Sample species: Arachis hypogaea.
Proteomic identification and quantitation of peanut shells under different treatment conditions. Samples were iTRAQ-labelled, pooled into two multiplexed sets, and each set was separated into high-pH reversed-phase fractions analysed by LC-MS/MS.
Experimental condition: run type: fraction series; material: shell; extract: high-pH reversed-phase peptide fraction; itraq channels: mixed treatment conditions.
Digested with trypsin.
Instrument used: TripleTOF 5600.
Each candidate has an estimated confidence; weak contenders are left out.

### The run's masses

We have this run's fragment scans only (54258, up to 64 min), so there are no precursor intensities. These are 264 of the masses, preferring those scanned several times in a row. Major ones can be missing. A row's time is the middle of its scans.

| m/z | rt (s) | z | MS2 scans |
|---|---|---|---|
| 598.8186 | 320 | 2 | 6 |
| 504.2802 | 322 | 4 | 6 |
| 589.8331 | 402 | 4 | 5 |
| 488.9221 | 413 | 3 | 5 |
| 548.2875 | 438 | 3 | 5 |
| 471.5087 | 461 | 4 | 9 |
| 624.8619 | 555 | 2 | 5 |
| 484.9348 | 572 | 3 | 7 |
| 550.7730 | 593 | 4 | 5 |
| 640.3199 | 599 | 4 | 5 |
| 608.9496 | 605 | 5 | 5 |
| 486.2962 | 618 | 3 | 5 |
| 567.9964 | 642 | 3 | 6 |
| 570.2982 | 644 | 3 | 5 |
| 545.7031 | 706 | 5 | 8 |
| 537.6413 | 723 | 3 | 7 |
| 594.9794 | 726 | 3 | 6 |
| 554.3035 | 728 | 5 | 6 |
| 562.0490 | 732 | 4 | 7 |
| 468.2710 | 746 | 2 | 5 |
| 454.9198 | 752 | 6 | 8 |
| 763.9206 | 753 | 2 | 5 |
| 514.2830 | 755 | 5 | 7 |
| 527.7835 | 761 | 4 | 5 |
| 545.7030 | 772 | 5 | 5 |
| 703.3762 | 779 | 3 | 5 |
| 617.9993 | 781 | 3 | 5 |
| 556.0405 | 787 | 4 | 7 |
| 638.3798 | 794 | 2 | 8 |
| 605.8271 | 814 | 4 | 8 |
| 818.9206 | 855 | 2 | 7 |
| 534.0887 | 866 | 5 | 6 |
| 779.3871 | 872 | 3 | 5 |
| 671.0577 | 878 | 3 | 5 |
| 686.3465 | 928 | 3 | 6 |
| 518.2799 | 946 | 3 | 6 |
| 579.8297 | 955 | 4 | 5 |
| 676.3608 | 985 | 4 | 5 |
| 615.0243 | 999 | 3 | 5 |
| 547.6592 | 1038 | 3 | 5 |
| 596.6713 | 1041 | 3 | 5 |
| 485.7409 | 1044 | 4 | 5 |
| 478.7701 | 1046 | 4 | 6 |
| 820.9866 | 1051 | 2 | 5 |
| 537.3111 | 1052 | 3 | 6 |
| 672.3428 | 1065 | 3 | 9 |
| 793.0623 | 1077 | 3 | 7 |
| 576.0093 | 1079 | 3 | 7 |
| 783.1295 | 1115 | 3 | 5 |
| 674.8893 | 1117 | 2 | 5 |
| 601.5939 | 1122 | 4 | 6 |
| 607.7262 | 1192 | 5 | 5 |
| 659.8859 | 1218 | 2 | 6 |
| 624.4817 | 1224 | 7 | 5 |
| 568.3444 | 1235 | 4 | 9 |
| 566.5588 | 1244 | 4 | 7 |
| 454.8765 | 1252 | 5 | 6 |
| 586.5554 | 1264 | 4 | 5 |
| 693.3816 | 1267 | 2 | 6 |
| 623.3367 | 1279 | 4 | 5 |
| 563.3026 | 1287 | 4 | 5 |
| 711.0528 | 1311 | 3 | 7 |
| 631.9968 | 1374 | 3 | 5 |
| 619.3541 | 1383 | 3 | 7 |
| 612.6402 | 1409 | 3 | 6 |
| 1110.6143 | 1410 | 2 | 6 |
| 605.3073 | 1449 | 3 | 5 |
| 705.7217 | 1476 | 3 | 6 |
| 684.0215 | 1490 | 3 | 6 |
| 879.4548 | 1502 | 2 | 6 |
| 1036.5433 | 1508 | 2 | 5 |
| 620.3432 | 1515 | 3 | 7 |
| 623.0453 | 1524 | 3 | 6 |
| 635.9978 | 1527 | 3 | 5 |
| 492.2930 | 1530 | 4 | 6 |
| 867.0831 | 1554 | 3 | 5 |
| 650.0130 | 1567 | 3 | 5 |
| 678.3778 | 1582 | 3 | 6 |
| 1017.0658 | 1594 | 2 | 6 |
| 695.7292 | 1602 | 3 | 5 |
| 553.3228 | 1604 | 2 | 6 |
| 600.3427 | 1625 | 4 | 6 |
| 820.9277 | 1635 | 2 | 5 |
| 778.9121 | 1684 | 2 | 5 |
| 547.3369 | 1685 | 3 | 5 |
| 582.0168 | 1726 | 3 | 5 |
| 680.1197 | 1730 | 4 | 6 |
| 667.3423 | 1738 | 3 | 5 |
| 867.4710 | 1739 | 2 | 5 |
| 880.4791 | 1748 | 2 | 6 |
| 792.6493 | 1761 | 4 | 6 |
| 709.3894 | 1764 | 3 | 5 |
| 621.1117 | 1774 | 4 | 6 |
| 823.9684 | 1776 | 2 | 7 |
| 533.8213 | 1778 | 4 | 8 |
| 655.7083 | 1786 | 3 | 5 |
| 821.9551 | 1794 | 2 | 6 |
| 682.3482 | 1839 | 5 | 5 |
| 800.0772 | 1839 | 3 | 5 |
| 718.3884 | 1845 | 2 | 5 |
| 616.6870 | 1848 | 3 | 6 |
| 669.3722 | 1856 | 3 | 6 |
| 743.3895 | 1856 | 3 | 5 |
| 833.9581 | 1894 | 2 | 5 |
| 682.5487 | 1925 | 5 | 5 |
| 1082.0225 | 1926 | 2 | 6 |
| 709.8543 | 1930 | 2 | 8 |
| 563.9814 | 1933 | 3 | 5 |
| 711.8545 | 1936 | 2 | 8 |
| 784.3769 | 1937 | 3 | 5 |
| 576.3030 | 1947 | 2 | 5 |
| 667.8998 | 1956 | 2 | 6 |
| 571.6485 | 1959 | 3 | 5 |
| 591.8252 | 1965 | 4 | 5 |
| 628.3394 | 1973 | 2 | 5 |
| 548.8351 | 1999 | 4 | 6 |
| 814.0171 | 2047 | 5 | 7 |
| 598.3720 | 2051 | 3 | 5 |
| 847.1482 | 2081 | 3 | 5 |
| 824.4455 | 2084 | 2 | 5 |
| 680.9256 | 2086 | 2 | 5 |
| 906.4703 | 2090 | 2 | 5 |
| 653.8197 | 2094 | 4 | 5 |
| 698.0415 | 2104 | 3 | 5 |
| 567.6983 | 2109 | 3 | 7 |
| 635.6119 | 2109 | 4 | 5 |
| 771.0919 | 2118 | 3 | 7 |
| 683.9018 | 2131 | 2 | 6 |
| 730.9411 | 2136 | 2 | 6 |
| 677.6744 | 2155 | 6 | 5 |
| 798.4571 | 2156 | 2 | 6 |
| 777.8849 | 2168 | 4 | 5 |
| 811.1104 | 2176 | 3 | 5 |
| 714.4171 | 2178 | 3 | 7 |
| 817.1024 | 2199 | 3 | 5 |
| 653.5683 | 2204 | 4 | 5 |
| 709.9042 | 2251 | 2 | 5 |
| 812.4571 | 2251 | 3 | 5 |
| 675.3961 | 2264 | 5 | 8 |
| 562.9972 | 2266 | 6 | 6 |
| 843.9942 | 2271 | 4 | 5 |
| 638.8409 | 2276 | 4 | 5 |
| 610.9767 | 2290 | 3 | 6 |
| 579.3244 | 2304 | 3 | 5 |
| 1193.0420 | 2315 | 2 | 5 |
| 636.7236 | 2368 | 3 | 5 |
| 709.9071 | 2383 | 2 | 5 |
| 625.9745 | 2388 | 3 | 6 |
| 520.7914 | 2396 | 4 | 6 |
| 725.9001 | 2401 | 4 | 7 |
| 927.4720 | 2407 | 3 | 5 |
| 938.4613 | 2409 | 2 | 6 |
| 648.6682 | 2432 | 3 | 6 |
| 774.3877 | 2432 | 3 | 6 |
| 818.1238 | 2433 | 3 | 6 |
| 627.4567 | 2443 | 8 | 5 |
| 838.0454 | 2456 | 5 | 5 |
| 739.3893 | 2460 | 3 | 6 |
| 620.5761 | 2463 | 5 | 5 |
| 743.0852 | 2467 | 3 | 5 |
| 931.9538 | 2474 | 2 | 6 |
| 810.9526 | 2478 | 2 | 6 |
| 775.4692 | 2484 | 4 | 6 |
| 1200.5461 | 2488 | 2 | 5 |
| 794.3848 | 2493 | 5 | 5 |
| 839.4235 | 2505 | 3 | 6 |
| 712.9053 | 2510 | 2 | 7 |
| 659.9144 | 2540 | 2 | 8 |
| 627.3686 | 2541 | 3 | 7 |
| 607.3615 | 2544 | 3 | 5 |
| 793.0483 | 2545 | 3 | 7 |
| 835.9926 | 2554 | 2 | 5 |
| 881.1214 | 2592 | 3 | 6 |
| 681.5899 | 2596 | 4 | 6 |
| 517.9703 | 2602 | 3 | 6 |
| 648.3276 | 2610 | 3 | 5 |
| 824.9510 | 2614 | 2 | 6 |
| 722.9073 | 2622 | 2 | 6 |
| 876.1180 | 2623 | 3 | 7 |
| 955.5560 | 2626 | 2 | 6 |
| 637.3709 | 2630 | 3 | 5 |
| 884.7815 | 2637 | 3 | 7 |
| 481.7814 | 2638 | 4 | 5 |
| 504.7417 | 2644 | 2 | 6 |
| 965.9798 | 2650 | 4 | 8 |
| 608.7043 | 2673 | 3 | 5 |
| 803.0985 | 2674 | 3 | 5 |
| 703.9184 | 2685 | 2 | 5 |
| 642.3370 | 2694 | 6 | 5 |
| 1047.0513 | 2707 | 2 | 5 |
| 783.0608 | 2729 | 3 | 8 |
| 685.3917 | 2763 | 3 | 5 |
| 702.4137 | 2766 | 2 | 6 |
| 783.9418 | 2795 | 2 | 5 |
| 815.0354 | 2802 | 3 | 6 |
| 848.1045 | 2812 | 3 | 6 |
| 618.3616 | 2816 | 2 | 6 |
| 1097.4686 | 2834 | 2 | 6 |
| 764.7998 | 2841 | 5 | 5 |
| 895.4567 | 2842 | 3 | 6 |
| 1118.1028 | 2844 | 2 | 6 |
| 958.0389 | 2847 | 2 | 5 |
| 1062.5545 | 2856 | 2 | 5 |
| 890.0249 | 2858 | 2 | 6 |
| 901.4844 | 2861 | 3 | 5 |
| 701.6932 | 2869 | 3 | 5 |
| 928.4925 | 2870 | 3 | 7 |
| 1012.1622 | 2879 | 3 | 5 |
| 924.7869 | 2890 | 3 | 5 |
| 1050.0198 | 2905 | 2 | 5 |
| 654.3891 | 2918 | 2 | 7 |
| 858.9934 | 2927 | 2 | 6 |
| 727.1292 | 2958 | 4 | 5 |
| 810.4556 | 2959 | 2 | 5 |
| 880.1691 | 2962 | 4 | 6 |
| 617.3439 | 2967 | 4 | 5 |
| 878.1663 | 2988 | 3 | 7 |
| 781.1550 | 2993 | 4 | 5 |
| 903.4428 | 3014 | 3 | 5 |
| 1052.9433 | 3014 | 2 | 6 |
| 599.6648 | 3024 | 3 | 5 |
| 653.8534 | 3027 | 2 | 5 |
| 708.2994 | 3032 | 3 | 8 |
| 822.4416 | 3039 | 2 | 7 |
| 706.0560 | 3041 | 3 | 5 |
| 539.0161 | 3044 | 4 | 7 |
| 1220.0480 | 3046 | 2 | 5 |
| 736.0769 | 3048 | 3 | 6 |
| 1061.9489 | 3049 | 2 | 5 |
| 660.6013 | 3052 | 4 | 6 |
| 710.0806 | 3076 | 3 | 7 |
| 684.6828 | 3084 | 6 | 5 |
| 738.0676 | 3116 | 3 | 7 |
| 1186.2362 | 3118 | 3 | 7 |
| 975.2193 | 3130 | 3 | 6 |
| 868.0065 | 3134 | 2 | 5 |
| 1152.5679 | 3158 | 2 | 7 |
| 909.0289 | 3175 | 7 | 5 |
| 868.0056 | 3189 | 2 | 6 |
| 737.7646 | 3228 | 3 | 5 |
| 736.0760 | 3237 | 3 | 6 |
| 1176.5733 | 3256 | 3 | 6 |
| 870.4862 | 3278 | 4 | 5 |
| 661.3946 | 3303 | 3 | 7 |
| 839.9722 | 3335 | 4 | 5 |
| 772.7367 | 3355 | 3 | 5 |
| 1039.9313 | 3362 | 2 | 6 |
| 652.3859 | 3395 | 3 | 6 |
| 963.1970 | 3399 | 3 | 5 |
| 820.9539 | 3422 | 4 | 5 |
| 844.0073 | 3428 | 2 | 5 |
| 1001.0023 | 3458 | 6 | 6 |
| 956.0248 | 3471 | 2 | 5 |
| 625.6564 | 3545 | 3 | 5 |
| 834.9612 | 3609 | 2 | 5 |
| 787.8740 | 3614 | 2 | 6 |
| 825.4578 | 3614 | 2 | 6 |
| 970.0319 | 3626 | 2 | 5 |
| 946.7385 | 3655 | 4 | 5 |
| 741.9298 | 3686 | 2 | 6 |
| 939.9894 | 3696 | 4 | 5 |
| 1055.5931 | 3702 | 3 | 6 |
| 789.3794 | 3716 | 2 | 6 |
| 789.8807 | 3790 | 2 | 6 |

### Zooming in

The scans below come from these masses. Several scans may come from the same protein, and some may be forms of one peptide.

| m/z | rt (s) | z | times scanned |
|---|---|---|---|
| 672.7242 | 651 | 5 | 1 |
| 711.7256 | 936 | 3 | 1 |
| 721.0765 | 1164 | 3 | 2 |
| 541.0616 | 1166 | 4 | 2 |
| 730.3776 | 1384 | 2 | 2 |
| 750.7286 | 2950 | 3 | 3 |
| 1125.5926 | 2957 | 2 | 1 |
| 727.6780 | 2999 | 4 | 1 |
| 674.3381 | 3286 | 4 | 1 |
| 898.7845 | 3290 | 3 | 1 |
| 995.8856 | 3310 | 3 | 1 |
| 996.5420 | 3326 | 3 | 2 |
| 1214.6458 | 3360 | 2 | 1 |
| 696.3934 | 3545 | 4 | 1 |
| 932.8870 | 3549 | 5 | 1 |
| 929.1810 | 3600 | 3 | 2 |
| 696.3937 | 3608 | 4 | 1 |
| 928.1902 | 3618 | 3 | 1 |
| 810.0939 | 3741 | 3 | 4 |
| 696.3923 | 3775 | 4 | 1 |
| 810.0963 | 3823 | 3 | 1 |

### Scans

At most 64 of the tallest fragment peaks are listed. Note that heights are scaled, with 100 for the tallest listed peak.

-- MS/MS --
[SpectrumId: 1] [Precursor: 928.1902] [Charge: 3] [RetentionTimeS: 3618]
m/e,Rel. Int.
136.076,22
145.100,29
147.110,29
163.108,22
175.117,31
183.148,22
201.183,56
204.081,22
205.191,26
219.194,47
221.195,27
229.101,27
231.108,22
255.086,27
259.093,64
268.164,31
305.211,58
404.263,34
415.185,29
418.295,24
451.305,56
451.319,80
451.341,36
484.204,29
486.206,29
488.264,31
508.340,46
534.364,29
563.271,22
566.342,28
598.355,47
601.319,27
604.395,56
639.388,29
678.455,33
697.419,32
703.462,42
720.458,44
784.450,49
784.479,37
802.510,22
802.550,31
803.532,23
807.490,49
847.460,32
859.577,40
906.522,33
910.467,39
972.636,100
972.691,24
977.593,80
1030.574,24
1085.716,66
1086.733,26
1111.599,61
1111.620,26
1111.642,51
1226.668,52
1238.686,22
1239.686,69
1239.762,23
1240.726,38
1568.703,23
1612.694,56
Matched peaks:
y1 +K(itraq8) 451.319
y2 +M(ox) 598.355
y3 +V 697.419
y4 +S 784.450
y7 +PMV 1111.620
b3 +(itraq8)-VLS 604.395
b4 +V 703.462
b7 +VGL 972.636
b8 +L 1085.716
tag ion 305.211
Top candidate: (itraq8)-VLSVVGLLQDEVDPMVSVM(ox)K(itraq8)
P(correct): 0.90
Source protein: AAA+ ATPase domain-containing protein (Ahy_A06g027839, A0A445CPZ1)

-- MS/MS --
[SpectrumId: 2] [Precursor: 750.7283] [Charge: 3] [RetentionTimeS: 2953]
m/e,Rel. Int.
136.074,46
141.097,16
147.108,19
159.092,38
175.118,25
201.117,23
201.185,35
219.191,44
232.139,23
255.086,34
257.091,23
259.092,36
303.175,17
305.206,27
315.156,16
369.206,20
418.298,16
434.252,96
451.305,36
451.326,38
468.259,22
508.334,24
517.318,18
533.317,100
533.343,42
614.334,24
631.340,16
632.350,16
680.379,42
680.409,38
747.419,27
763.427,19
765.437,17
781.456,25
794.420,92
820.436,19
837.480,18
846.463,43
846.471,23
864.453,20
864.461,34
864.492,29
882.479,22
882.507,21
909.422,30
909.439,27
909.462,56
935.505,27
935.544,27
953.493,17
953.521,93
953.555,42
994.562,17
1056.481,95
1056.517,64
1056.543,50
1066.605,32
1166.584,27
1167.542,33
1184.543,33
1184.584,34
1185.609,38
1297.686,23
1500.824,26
Matched peaks:
y1 +R 175.118
y2 +G 232.139
y3 +A 303.175
y5 +TI 517.318
y6 +N 631.340
y7 +Y 794.420
y8 +D 909.439
y9 +F 1056.517
y10 +Q 1184.584
b1 +(itraq8)-E 434.252
b2 +V 533.317
b3 +F 680.379
b5 +TT 882.479
b6 +A 953.521
b7 +I 1066.605
y6-NH3 614.334
y10-NH3 1167.542
b4-H2O 763.427
b5-H2O 864.492
b6-H2O 935.505
immonium Y 136.074
Top candidate: (itraq8)-EVFTTAIQFDYNTIAGR
P(correct): 0.99
Source protein: DNA gyrase subunit B (Ahy_A06g026900, A0A445CM04)

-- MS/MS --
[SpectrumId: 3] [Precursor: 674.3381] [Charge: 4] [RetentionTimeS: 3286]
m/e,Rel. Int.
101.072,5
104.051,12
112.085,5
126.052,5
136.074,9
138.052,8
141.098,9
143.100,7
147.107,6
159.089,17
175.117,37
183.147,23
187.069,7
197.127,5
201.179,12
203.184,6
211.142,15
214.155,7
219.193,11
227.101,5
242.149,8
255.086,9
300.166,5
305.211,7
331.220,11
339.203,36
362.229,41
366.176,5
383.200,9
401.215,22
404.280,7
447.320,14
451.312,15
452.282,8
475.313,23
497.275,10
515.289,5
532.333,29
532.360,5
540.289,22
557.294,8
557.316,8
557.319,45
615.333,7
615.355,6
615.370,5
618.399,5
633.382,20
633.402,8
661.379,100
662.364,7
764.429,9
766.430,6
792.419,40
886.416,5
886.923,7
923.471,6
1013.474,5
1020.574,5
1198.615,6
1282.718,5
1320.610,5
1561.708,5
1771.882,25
Matched peaks:
y1 +R 175.117
y2 +R 331.220
y4 +PE 557.316
y10 1320.610
y14 1771.882
b1 +(itraq8)-G 362.229
b2 +L 475.313
b3 +G 532.333
b4 +E 661.379
b5 +M 792.419
b6 +M 923.471
y4-NH3 540.289
y7-H2O 886.416
a2 447.320
a4 633.382
a5 764.429
int. PL-CO 183.147
int. GE 187.069
int. PL 211.142
int. LQ-CO 214.155
int. PE 227.101
int. LQ 242.149
int. PLQ 339.203
int. PER 383.200
int. PLQL 452.282
immonium Q 101.072
immonium M 104.051
immonium W 159.089
tag ion 305.211
Top candidate: (itraq8)-GLGEMMPLQLWETTMDPERR
P(correct): 0.99
Source protein: DNA gyrase subunit B (Ahy_A06g026900, A0A445CM04)

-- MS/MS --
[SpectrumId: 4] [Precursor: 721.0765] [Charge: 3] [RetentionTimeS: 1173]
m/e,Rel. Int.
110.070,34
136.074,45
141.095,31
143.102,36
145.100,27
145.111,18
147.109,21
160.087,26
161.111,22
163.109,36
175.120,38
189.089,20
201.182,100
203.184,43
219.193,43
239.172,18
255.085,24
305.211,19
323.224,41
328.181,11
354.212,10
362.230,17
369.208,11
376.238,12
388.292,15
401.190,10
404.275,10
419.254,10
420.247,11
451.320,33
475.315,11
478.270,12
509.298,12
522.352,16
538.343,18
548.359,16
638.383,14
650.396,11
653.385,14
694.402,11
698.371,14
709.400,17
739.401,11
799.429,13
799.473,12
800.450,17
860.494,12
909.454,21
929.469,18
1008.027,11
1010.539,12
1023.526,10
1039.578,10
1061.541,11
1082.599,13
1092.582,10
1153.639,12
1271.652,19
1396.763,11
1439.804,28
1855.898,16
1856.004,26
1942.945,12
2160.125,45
Matched peaks:
y1 +K(itraq8) 451.320
y2 +A 522.352
b1 +(itraq8)-D 420.247
b4 +K(itraq8)DD 1082.599
b5 +A 1153.639
b7++ +IE 698.371
Top candidate: (itraq8)-DK(itraq8)DDAIEMLAK(itraq8)
P(correct): 0.90
Source protein: DNA gyrase subunit B (Ahy_A06g026900, A0A445CM04)

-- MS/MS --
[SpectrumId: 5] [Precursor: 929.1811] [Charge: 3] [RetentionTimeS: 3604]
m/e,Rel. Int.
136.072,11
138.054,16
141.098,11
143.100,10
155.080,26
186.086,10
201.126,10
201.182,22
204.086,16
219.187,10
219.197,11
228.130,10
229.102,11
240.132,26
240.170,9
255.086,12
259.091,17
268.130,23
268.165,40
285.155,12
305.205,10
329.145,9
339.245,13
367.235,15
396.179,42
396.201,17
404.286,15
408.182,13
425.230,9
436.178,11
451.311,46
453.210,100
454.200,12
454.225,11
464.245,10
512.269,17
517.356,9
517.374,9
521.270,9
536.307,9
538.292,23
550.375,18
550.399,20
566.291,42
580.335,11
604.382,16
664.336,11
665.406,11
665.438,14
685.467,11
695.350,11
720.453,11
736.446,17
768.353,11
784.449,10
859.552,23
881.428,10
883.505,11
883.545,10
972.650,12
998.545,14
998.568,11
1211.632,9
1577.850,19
Matched peaks:
y1 +K(itraq8) 451.311
y4 +SVM(ox) 784.449
y5 +V 883.505
b1 +(itraq8)-V 404.286
b2 +L 517.374
b6 859.552
b7 +L 972.650
y4-CH4SO 720.453
b4-H2O 685.467
Top candidate: (itraq8)-VLSVVGLLQ(deam)DEVDPMVSVM(ox)K(itraq8) at M+2
P(correct): 0.40
Not ruled out: (itraq8)-VLSVVGLLQDEVDPMVSVM(ox)K(itraq8) at M+3, 0.15
Source protein: AAA+ ATPase domain-containing protein (Ahy_A06g027839, A0A445CPZ1), if the peptide is right

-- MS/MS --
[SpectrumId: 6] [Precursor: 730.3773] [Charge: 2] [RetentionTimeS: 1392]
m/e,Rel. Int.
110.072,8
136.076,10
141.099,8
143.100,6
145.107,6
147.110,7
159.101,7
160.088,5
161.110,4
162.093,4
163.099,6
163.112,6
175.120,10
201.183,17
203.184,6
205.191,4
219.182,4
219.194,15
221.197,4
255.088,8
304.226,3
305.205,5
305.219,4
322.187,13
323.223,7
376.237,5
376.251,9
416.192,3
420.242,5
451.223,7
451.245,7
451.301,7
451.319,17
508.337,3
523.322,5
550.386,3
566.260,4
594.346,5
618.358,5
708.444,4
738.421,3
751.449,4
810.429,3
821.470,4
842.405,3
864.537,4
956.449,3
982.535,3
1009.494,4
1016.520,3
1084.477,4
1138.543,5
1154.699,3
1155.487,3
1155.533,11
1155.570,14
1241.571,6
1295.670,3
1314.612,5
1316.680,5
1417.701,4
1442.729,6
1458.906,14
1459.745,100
Matched peaks:
y1 +R 175.120
y2 +F 322.187
y3 +E 451.223
y4 +D 566.260
y6 +LY 842.405
y7 +N 956.449
b1 +(itraq8)-A 376.251
b3 +QN 618.358
prec 1459.745
immonium Y 136.076
Top candidate: (itraq8)-AQNLYDEFR
P(correct): 0.90
Source protein: 4-alpha-glucanotransferase (Ahy_A10g048682, A0A445B5M7)

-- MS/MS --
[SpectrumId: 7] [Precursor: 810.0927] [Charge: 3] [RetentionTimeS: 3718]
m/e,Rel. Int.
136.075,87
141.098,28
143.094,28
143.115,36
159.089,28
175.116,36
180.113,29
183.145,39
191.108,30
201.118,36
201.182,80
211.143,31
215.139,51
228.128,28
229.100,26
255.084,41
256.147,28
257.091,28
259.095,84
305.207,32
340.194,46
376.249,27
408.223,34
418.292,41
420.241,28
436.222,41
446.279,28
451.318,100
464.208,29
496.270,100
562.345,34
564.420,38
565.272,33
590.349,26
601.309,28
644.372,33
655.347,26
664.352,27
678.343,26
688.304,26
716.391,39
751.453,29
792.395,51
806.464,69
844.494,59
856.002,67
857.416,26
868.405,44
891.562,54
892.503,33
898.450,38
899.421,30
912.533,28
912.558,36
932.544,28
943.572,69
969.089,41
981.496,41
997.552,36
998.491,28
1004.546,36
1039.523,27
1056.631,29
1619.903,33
Matched peaks:
y1 +R 175.116
y6 664.352
y8 +FS 898.450
b1 +(itraq8)-L 418.292
b7 1004.546
tag ion 305.207
Top candidate: (itraq8)-LTVEDAAEANIVFSSLMGTR
P(correct): 0.90
Source protein: DNA gyrase subunit B (Ahy_A06g026900, A0A445CM04)

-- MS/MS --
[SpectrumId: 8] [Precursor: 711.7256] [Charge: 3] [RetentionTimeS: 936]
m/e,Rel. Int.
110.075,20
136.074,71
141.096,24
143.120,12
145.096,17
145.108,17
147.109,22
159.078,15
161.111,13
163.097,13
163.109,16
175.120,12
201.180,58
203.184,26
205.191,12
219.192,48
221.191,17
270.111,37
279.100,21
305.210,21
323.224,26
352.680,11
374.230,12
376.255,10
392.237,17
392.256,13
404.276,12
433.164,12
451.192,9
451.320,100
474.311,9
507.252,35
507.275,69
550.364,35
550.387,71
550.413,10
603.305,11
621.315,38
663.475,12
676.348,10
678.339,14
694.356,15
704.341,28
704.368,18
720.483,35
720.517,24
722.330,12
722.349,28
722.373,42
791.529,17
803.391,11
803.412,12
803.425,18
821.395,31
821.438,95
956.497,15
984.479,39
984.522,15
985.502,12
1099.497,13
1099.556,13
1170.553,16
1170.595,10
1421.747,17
Matched peaks:
y1 +K(itraq8) 451.320
y2 +V 550.387
y3 +I 663.475
y4 +G 720.483
y5 +A 791.529
b1 +(itraq8)-S 392.237
b2 +N(deam) 507.275
b3 +N 621.315
b4 +T 722.373
b5 +V 821.438
b6 +Y 984.479
b8 +N(deam)A 1170.553
b3-H2O 603.305
b4-H2O 704.341
b5-H2O 803.425
a6 956.497
int. YN(deam) 279.100
immonium Y 136.074
tag ion 305.210
Top candidate: (itraq8)-SN(deam)NTVYN(deam)ATAAGIVK(itraq8)
P(correct): 0.85
Not ruled out: (itraq8)-SNN(deam)TVYN(deam)ATAAGIVK(itraq8), 0.10
Source protein: Cytochrome f (petA, A0A191UJ85)

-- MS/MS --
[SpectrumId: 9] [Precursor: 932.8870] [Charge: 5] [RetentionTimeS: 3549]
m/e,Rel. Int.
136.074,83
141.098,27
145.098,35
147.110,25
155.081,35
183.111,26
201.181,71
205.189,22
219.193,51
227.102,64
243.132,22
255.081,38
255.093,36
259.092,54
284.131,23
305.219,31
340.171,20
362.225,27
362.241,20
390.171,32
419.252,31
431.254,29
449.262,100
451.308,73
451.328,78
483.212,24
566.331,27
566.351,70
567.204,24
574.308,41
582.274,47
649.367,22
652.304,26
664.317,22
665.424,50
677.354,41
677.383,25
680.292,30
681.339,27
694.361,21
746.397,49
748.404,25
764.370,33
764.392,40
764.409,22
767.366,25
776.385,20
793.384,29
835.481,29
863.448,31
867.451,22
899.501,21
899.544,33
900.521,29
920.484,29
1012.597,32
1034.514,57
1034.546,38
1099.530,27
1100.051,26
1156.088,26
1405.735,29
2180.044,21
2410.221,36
Matched peaks:
y2 +DK(itraq8) 566.351
y3 +V 665.424
y5 +SF 899.501
y6 +L 1012.597
b1 +(itraq8)-G 362.241
b2 +S 449.262
b4 +PM 677.354
b5 +S 764.392
b6 +V 863.448
b7 +G 920.484
b8 +N 1034.514
b18++ 1099.530
b19++ +I 1156.088
b20 +V 2410.221
b2-H2O 431.254
b18-H2O 2180.044
a4 649.367
immonium Y 136.074
Top candidate: (itraq8)-GSPMSVGNLEELIDENHAIVSSSVGPEYYVGILSFVDK(itraq8)
P(correct): 0.90
Source protein: AAA+ ATPase domain-containing protein (Ahy_A06g027839, A0A445CPZ1)

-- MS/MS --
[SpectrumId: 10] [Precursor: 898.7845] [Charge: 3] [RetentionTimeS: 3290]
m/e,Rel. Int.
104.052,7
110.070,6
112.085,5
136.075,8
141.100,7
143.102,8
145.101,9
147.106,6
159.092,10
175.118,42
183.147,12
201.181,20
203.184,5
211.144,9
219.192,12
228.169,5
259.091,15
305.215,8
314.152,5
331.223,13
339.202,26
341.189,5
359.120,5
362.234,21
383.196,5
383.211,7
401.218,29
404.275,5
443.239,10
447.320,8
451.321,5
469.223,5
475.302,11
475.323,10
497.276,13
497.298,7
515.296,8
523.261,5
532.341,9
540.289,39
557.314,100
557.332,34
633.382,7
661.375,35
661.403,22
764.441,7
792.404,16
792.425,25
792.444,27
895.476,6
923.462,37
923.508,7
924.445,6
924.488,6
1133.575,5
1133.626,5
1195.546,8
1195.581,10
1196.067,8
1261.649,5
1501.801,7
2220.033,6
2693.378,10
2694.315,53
The same neutral mass as scan 3, at another charge and at about the same time. Shared peaks include scan 3's b2, b3, b4, b5, b6, y1, y2 and y4.
Matched peaks:
y1 +R 175.118
y2 +R 331.223
y4 +PE 557.314
y18 2220.033
b1 +(itraq8)-G 362.234
b2 +L 475.323
b3 +G 532.341
b4 +E 661.375
b5 +M 792.425
b6 +M 923.462
b9 +PLQ 1261.649
y3-NH3 443.239
y4-NH3 540.289
a2 447.320
a4 633.382
int. PL 211.144
int. PLQ 339.202
immonium M 104.052
immonium R-NH3 112.085
immonium W 159.092
tag ion 305.215
Top candidate: (itraq8)-GLGEMMPLQLWETTMDPERR
P(correct): 0.99
Source protein: DNA gyrase subunit B (Ahy_A06g026900, A0A445CM04)

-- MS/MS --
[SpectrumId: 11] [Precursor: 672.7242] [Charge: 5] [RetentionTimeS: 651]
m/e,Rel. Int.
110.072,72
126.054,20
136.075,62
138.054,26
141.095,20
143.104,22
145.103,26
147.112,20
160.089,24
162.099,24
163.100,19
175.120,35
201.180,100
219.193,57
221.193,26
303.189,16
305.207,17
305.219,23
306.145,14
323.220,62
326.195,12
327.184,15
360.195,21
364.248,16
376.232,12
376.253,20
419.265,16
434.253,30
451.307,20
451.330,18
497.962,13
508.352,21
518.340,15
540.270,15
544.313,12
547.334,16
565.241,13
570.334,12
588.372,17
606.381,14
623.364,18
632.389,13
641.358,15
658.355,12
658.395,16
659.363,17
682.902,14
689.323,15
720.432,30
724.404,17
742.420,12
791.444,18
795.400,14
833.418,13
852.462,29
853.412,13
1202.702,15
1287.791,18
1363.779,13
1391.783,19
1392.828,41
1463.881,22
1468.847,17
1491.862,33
Matched peaks: no assignments
Top candidate: no peptide assigned

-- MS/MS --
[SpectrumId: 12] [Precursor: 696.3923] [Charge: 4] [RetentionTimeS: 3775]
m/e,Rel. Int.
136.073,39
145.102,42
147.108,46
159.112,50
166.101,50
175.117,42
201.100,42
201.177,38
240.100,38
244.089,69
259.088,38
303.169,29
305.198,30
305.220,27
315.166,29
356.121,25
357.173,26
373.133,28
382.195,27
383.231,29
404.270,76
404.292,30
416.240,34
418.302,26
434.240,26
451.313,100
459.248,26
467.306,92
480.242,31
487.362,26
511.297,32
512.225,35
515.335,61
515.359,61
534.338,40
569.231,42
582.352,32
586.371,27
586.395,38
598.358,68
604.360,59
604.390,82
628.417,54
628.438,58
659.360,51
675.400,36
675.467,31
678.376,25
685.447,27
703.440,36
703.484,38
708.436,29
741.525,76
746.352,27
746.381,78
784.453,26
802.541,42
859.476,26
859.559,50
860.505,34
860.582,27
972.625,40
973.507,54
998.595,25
Same neutral mass as scan 1, at another charge, but 3 min later. Shared peaks include that scan's b3, b7, y1, y2 and y4.
Matched peaks:
y1 +K(itraq8) 451.313
y2 +M(ox) 598.358
y4 +SV 784.453
b3 +(itraq8)-VLS 604.390
b5 +VV 802.541
b6 +G 859.559
b7 +L 972.625
b3-H2O 586.395
b4-H2O 685.447
Top candidate: (itraq8)-VLSVVGLLQDEVDPMVSVM(ox)K(itraq8)
P(correct): 0.90
Source protein: AAA+ ATPase domain-containing protein (Ahy_A06g027839, A0A445CPZ1)

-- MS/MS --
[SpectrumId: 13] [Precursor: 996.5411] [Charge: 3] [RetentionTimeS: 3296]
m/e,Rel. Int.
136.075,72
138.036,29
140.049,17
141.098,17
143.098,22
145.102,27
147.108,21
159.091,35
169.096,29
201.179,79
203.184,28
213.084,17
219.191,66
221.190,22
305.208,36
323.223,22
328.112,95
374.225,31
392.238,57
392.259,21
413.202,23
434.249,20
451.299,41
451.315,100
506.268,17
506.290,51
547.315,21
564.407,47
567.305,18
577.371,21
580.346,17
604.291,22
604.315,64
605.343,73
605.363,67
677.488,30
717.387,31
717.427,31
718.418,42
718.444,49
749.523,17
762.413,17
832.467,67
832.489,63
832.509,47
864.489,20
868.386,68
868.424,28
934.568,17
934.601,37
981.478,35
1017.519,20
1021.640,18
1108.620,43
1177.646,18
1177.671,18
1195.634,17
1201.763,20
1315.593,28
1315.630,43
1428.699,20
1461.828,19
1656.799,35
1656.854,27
Matched peaks:
y1 +K(itraq8) 451.315
y2 +I 564.407
y3 +L 677.488
y5 +WA 934.601
y6 +S 1021.640
y10 1461.828
b1 +(itraq8)-S 392.238
b2 +N 506.290
b3 +V 605.363
b4 +I 718.444
b5 +N 832.489
b7 +YL 1108.620
b8-H2O 1177.646
a3 577.371
immonium Y 136.075
immonium W 159.091
Top candidate: (itraq8)-SNVINYLSLSEPDDISWALIK(itraq8) at M+2
P(correct): 0.90
Source protein: 4-alpha-glucanotransferase (Ahy_A10g048682, A0A445B5M7)

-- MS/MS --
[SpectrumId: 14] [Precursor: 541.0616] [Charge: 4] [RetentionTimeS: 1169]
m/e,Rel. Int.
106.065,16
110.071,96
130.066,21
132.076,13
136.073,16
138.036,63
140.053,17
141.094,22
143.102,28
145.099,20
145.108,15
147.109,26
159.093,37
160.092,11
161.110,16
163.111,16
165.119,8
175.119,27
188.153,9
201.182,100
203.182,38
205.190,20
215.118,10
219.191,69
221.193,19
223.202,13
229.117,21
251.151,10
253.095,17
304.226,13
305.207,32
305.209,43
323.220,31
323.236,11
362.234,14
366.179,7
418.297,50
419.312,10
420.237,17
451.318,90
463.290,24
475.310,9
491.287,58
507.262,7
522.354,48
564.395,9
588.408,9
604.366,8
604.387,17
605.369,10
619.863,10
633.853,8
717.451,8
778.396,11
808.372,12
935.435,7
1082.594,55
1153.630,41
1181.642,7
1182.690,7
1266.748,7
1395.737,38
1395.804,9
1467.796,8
Same neutral mass as scan 4, at another charge and at about the same time. Recurring here: that scan's b1, b4, b5, y1 and y2.
Matched peaks:
y1 +K(itraq8) 451.318
y2 +A 522.354
b1 +(itraq8)-D 420.237
b4 +K(itraq8)DD 1082.594
b5 +A 1153.630
b6++ +I 633.853
b7 +E 1395.737
tag ion 305.209
Top candidate: (itraq8)-DK(itraq8)DDAIEMLAK(itraq8)
P(correct): 0.99
Source protein: DNA gyrase subunit B (Ahy_A06g026900, A0A445CM04)

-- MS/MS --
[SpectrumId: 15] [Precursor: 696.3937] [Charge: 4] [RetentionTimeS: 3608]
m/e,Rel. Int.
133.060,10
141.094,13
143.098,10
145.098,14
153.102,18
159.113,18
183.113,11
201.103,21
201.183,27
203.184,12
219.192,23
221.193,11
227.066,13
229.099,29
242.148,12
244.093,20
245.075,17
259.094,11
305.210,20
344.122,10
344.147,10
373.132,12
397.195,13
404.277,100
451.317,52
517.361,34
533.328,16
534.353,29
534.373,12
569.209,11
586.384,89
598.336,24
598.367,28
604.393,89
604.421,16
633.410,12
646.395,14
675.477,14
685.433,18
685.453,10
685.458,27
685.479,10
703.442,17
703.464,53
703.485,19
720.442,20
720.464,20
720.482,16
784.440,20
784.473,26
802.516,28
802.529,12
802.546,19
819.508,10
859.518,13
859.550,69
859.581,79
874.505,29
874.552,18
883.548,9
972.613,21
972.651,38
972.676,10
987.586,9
Same neutral mass as scan 1, at another charge and at about the same time. The peaks in common include that scan's b3, b4, b7, y1 and y4.
Matched peaks:
y1 +K(itraq8) 451.317
y4 +SVM(ox) 784.440
b1 +(itraq8)-V 404.277
b2 +L 517.361
b3 +S 604.393
b4 +V 703.464
b5 +V 802.529
b6 +G 859.550
b7 +L 972.651
y2-CH4SO 534.353
b3-H2O 586.384
b4-H2O 685.453
int. QDE 373.132
tag ion 305.210
Top candidate: (itraq8)-VLSVVGLLQDEVDPMVSVM(ox)K(itraq8)
P(correct): 0.85
Source protein: AAA+ ATPase domain-containing protein (Ahy_A06g027839, A0A445CPZ1)

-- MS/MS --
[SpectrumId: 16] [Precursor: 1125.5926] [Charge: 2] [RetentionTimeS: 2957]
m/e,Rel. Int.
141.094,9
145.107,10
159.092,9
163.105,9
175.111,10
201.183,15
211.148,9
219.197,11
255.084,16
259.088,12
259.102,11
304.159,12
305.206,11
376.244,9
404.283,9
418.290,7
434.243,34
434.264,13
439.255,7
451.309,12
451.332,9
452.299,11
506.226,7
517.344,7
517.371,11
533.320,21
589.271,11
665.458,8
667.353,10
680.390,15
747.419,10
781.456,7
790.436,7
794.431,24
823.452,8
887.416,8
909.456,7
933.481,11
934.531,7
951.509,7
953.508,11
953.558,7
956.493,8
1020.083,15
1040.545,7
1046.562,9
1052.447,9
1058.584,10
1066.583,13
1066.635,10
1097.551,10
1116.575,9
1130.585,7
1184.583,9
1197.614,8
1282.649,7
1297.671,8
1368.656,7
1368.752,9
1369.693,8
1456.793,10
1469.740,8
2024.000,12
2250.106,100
The same neutral mass as scan 2, in a different charge state and at about the same time. Shared peaks include that scan's b2, b3, b6, y7, y8 and y10.
Matched peaks:
y7 794.431
y8 +D 909.456
y10 +QF 1184.583
y11 +I 1297.671
y13 +TA 1469.740
b1 +(itraq8)-E 434.264
b2 +V 533.320
b3 +F 680.390
b4 +T 781.456
b6 +TA 953.508
b7 +I 1066.635
b10 +QFD 1456.793
prec-H2O++ 1116.575
Top candidate: (itraq8)-EVFTTAIQFDYNTIAGR
P(correct): 0.99
Source protein: DNA gyrase subunit B (Ahy_A06g026900, A0A445CM04)

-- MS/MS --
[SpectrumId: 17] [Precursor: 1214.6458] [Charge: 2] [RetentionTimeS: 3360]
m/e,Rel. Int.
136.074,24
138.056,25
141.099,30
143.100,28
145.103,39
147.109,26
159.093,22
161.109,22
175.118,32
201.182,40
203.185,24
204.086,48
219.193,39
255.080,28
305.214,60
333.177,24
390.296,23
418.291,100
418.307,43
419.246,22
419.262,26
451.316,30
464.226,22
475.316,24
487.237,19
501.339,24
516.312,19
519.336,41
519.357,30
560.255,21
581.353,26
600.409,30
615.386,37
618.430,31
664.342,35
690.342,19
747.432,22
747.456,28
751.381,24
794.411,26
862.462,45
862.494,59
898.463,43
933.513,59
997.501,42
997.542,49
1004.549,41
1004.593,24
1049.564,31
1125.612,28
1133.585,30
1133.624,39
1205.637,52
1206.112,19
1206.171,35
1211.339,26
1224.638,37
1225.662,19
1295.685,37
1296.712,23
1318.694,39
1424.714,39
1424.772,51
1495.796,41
Same neutral mass as scan 7, at another charge, but 6 min earlier. Recurring here: scan 7's b1, b7, y1 and y6.
Matched peaks:
y1 +R 175.118
y4 +MGT 464.226
y6 +SL 664.342
y7 +S 751.381
y9 +VF 997.501
y11 +NI 1224.638
y12 +A 1295.685
y13 +E 1424.714
b1 +(itraq8)-L 418.291
b2 +T 519.336
b4 +VE 747.456
b5 +D 862.494
b6 +A 933.513
b7 +A 1004.549
b8 +E 1133.585
b10 +AN 1318.694
b2-H2O 501.339
b3-H2O 600.409
a1 390.296
prec-H2O++ 1205.637
prec-NH3++ 1206.112
tag ion 305.214
Top candidate: (itraq8)-LTVEDAAEANIVFSSLMGTR
P(correct): 0.99
Source protein: DNA gyrase subunit B (Ahy_A06g026900, A0A445CM04)

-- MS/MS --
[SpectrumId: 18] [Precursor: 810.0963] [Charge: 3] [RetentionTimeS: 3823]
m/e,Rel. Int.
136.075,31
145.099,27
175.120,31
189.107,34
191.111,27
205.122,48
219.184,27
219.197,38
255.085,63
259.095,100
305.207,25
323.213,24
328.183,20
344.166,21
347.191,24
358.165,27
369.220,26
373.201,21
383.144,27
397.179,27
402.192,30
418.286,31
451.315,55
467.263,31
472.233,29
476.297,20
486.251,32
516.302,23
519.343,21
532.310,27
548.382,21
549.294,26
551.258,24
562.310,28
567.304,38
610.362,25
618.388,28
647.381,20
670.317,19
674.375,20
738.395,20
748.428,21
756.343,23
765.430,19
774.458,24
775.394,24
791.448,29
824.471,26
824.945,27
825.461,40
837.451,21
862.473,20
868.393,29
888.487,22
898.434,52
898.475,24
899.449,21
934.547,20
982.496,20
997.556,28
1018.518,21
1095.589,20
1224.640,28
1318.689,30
Same neutral mass as scan 17, in a different charge state, but 8 min later. The peaks in common include that scan's b2, b10, y1 and y11.
Matched peaks:
y1 +R 175.120
y8 898.434
y11 +NIV 1224.640
b2 +(itraq8)-LT 519.343
b5 +VED 862.473
b10 1318.689
y15-NH3++ 775.394
Top candidate: (itraq8)-LTVEDAAEANIVFSSLMGTR
P(correct): 0.90
Source protein: DNA gyrase subunit B (Ahy_A06g026900, A0A445CM04)

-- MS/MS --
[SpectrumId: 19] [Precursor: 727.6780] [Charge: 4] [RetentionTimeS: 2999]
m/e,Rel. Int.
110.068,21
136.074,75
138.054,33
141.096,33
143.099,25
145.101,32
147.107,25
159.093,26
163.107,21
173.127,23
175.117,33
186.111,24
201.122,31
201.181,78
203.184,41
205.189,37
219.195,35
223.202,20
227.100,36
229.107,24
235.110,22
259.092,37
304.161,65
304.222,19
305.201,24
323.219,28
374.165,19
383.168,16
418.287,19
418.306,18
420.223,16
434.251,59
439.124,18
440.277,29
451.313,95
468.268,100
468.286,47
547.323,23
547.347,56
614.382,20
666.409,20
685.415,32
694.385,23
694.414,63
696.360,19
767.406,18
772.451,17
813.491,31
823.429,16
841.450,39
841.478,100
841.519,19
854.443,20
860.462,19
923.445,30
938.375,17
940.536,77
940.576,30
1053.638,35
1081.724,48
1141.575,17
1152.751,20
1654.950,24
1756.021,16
Matched peaks:
y1 +K(itraq8) 451.313
y4 +PTK(itraq8) 1081.724
y5 +A 1152.751
y9 1654.950
y10 +T 1756.021
b1 +(itraq8)-E 434.251
b2 +L 547.347
b3 +F 694.414
b4 +F 841.478
b5 +V 940.536
b6 +L 1053.638
a3 666.409
Top candidate: (itraq8)-ELFFVLVTPEFEAPTK(itraq8)K(itraq8)
P(correct): 0.99
Source protein: Homoserine kinase (Ahy_A02g007762, A0A445EDN7)

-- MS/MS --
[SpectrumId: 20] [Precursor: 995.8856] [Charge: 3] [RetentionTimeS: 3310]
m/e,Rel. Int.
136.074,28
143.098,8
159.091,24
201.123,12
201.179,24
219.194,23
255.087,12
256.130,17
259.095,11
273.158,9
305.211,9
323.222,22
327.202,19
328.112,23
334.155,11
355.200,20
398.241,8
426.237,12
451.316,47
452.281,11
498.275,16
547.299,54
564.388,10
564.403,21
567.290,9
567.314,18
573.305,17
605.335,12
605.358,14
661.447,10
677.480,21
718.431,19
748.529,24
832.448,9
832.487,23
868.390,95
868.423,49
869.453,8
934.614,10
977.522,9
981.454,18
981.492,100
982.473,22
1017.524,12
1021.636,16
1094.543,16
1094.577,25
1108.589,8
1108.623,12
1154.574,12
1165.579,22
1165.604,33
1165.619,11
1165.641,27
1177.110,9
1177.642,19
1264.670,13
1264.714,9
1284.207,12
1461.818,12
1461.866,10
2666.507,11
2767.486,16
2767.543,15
Matched peaks:
y1 +K(itraq8) 451.316
y2 +I 564.403
y3 +L 677.480
y4 +A 748.529
y5 +W 934.614
y6 +S 1021.636
y10 1461.818
b3 +(itraq8)-SNV 605.358
b4 +I 718.431
b5 +N 832.487
b7 +YL 1108.623
b6-H2O 977.522
b8-H2O 1177.642
int. NVI 327.202
int. PDD 328.112
immonium Y 136.074
immonium W 159.091
tag ion 305.211
Top candidate: (itraq8)-SNVINYLSLSEPDDISWALIK(itraq8)
P(correct): 0.99
Source protein: 4-alpha-glucanotransferase (Ahy_A10g048682, A0A445B5M7)

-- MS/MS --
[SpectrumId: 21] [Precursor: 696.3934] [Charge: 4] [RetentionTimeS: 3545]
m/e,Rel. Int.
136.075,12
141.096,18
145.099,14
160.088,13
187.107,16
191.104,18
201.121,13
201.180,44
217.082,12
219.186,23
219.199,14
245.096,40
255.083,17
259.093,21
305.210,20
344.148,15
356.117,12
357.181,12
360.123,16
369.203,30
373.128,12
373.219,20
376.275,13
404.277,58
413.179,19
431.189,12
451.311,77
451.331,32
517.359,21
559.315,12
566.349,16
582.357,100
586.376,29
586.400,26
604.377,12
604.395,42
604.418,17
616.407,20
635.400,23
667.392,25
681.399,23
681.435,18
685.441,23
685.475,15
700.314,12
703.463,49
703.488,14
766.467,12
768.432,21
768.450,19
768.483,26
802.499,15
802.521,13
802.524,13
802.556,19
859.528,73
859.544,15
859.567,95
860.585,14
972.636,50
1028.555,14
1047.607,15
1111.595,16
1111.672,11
Same precursor as scan 15. A modification may sit on another residue here, which would move the fragments between the two sites. The peaks in common include scan 15's b1, b2, b3, b4, b5, b6, b7 and y1.
Matched peaks:
y1 +K(itraq8) 451.311
y2 +M 582.357
y3 +V 681.435
y4 +S 768.450
y7 +PM(ox)V 1111.595
b1 +(itraq8)-V 404.277
b2 +L 517.359
b3 +S 604.395
b4 +V 703.463
b5 +V 802.524
b6 +G 859.567
b7 +L 972.636
y7-CH4SO 1047.607
b3-H2O 586.376
b4-H2O 685.441
int. DPM(ox) 360.123
tag ion 305.210
Top candidate: (itraq8)-VLSVVGLLQDEVDPM(ox)VSVMK(itraq8)
P(correct): 0.99
Source protein: AAA+ ATPase domain-containing protein (Ahy_A06g027839, A0A445CPZ1)

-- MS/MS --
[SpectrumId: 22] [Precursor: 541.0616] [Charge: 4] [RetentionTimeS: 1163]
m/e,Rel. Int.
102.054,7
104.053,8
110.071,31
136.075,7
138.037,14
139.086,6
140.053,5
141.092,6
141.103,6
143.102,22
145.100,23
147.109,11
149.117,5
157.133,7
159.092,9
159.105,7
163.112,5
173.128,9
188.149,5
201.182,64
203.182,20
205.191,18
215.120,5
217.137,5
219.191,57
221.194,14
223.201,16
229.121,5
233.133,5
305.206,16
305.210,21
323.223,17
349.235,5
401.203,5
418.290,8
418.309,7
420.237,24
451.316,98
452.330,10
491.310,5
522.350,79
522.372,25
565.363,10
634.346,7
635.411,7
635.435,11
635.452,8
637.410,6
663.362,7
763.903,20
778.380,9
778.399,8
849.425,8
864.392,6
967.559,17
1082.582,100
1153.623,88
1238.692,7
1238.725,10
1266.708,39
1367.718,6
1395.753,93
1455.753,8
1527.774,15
Same precursor as scan 14 and at about the same time. Recurring here: scan 14's b1, b4, b5, b7, y1 and y2.
Matched peaks:
y1 +K(itraq8) 451.316
y2 +A 522.350
y3 +L 635.435
b1 +(itraq8)-D 420.237
b3 +K(itraq8)D 967.559
b4 +D 1082.582
b5 +A 1153.623
b6 +I 1266.708
b7 +E 1395.753
b8++ +M 763.903
immonium E 102.054
immonium M 104.053
tag ion 305.210
Top candidate: (itraq8)-DK(itraq8)DDAIEMLAK(itraq8)
P(correct): 0.99
Source protein: DNA gyrase subunit B (Ahy_A06g026900, A0A445CM04)

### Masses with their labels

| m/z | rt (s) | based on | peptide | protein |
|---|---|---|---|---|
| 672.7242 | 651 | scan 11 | unknown | - |
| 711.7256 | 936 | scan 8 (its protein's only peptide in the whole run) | (itraq8)-SN(deam)NTVYN(deam)ATAAGIVK(itraq8) (site uncertain) | petA (rests on one peptide) |
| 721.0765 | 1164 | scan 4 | (itraq8)-DK(itraq8)DDAIEMLAK(itraq8) | DNA gyrase subunit B (A0A445CM04) |
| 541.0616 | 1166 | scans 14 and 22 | (itraq8)-DK(itraq8)DDAIEMLAK(itraq8) | DNA gyrase subunit B (A0A445CM04) |
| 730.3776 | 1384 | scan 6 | (itraq8)-AQNLYDEFR | 4-alpha-glucanotransferase (A0A445B5M7) |
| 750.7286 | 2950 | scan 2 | (itraq8)-EVFTTAIQFDYNTIAGR | DNA gyrase subunit B (A0A445CM04) |
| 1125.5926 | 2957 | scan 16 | (itraq8)-EVFTTAIQFDYNTIAGR | DNA gyrase subunit B (A0A445CM04) |
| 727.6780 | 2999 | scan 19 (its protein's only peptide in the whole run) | (itraq8)-ELFFVLVTPEFEAPTK(itraq8)K(itraq8) | Homoserine kinase (A0A445EDN7) (rests on one peptide) |
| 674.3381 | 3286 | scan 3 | (itraq8)-GLGEMMPLQLWETTMDPERR | DNA gyrase subunit B (A0A445CM04) |
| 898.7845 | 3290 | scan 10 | (itraq8)-GLGEMMPLQLWETTMDPERR | DNA gyrase subunit B (A0A445CM04) |
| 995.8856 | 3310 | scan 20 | (itraq8)-SNVINYLSLSEPDDISWALIK(itraq8) | 4-alpha-glucanotransferase (A0A445B5M7) |
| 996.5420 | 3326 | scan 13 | (itraq8)-SNVINYLSLSEPDDISWALIK(itraq8) at M+2 | 4-alpha-glucanotransferase (A0A445B5M7) |
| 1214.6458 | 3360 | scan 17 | (itraq8)-LTVEDAAEANIVFSSLMGTR | DNA gyrase subunit B (A0A445CM04) |
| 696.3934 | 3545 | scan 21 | (itraq8)-VLSVVGLLQDEVDPM(ox)VSVMK(itraq8) | AAA+ ATPase domain-containing protein (A0A445CPZ1) |
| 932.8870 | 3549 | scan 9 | (itraq8)-GSPMSVGNLEELIDENHAIVSSSVGPEYYVGILSFVDK(itraq8) | AAA+ ATPase domain-containing protein (A0A445CPZ1) |
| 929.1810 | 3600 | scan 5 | (itraq8)-VLSVVGLLQ(deam)DEVDPMVSVM(ox)K(itraq8) at M+2 (only a guess) | AAA+ ATPase domain-containing protein (A0A445CPZ1), if the peptide is right |
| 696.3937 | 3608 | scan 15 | (itraq8)-VLSVVGLLQDEVDPMVSVM(ox)K(itraq8) | AAA+ ATPase domain-containing protein (A0A445CPZ1) |
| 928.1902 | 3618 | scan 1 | (itraq8)-VLSVVGLLQDEVDPMVSVM(ox)K(itraq8) | AAA+ ATPase domain-containing protein (A0A445CPZ1) |
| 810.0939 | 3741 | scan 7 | (itraq8)-LTVEDAAEANIVFSSLMGTR | DNA gyrase subunit B (A0A445CM04) |
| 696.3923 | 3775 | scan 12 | (itraq8)-VLSVVGLLQDEVDPMVSVM(ox)K(itraq8) | AAA+ ATPase domain-containing protein (A0A445CPZ1) |
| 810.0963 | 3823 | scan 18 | (itraq8)-LTVEDAAEANIVFSSLMGTR | DNA gyrase subunit B (A0A445CM04) |

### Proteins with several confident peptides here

- Scans 1, 9, 12, 15 and 21: 2 peptides of AAA+ ATPase domain-containing protein (Ahy_A06g027839, A0A445CPZ1). These scans cover residues 110-147 and 162-181 of its 446 residues. Scan 5 may belong here too.
- Scans 2, 3, 4, 7, 10, 14, 16, 17, 18 and 22: 4 peptides of DNA gyrase subunit B (Ahy_A06g026900, A0A445CM04). These scans cover residues 502-512, 856-872, 1258-1277 and 1282-1301 of its 1323 residues.
- Scans 6, 13 and 20: 2 peptides of 4-alpha-glucanotransferase (Ahy_A10g048682, A0A445B5M7). These scans cover residues 363-371 and 490-510 of its 576 residues.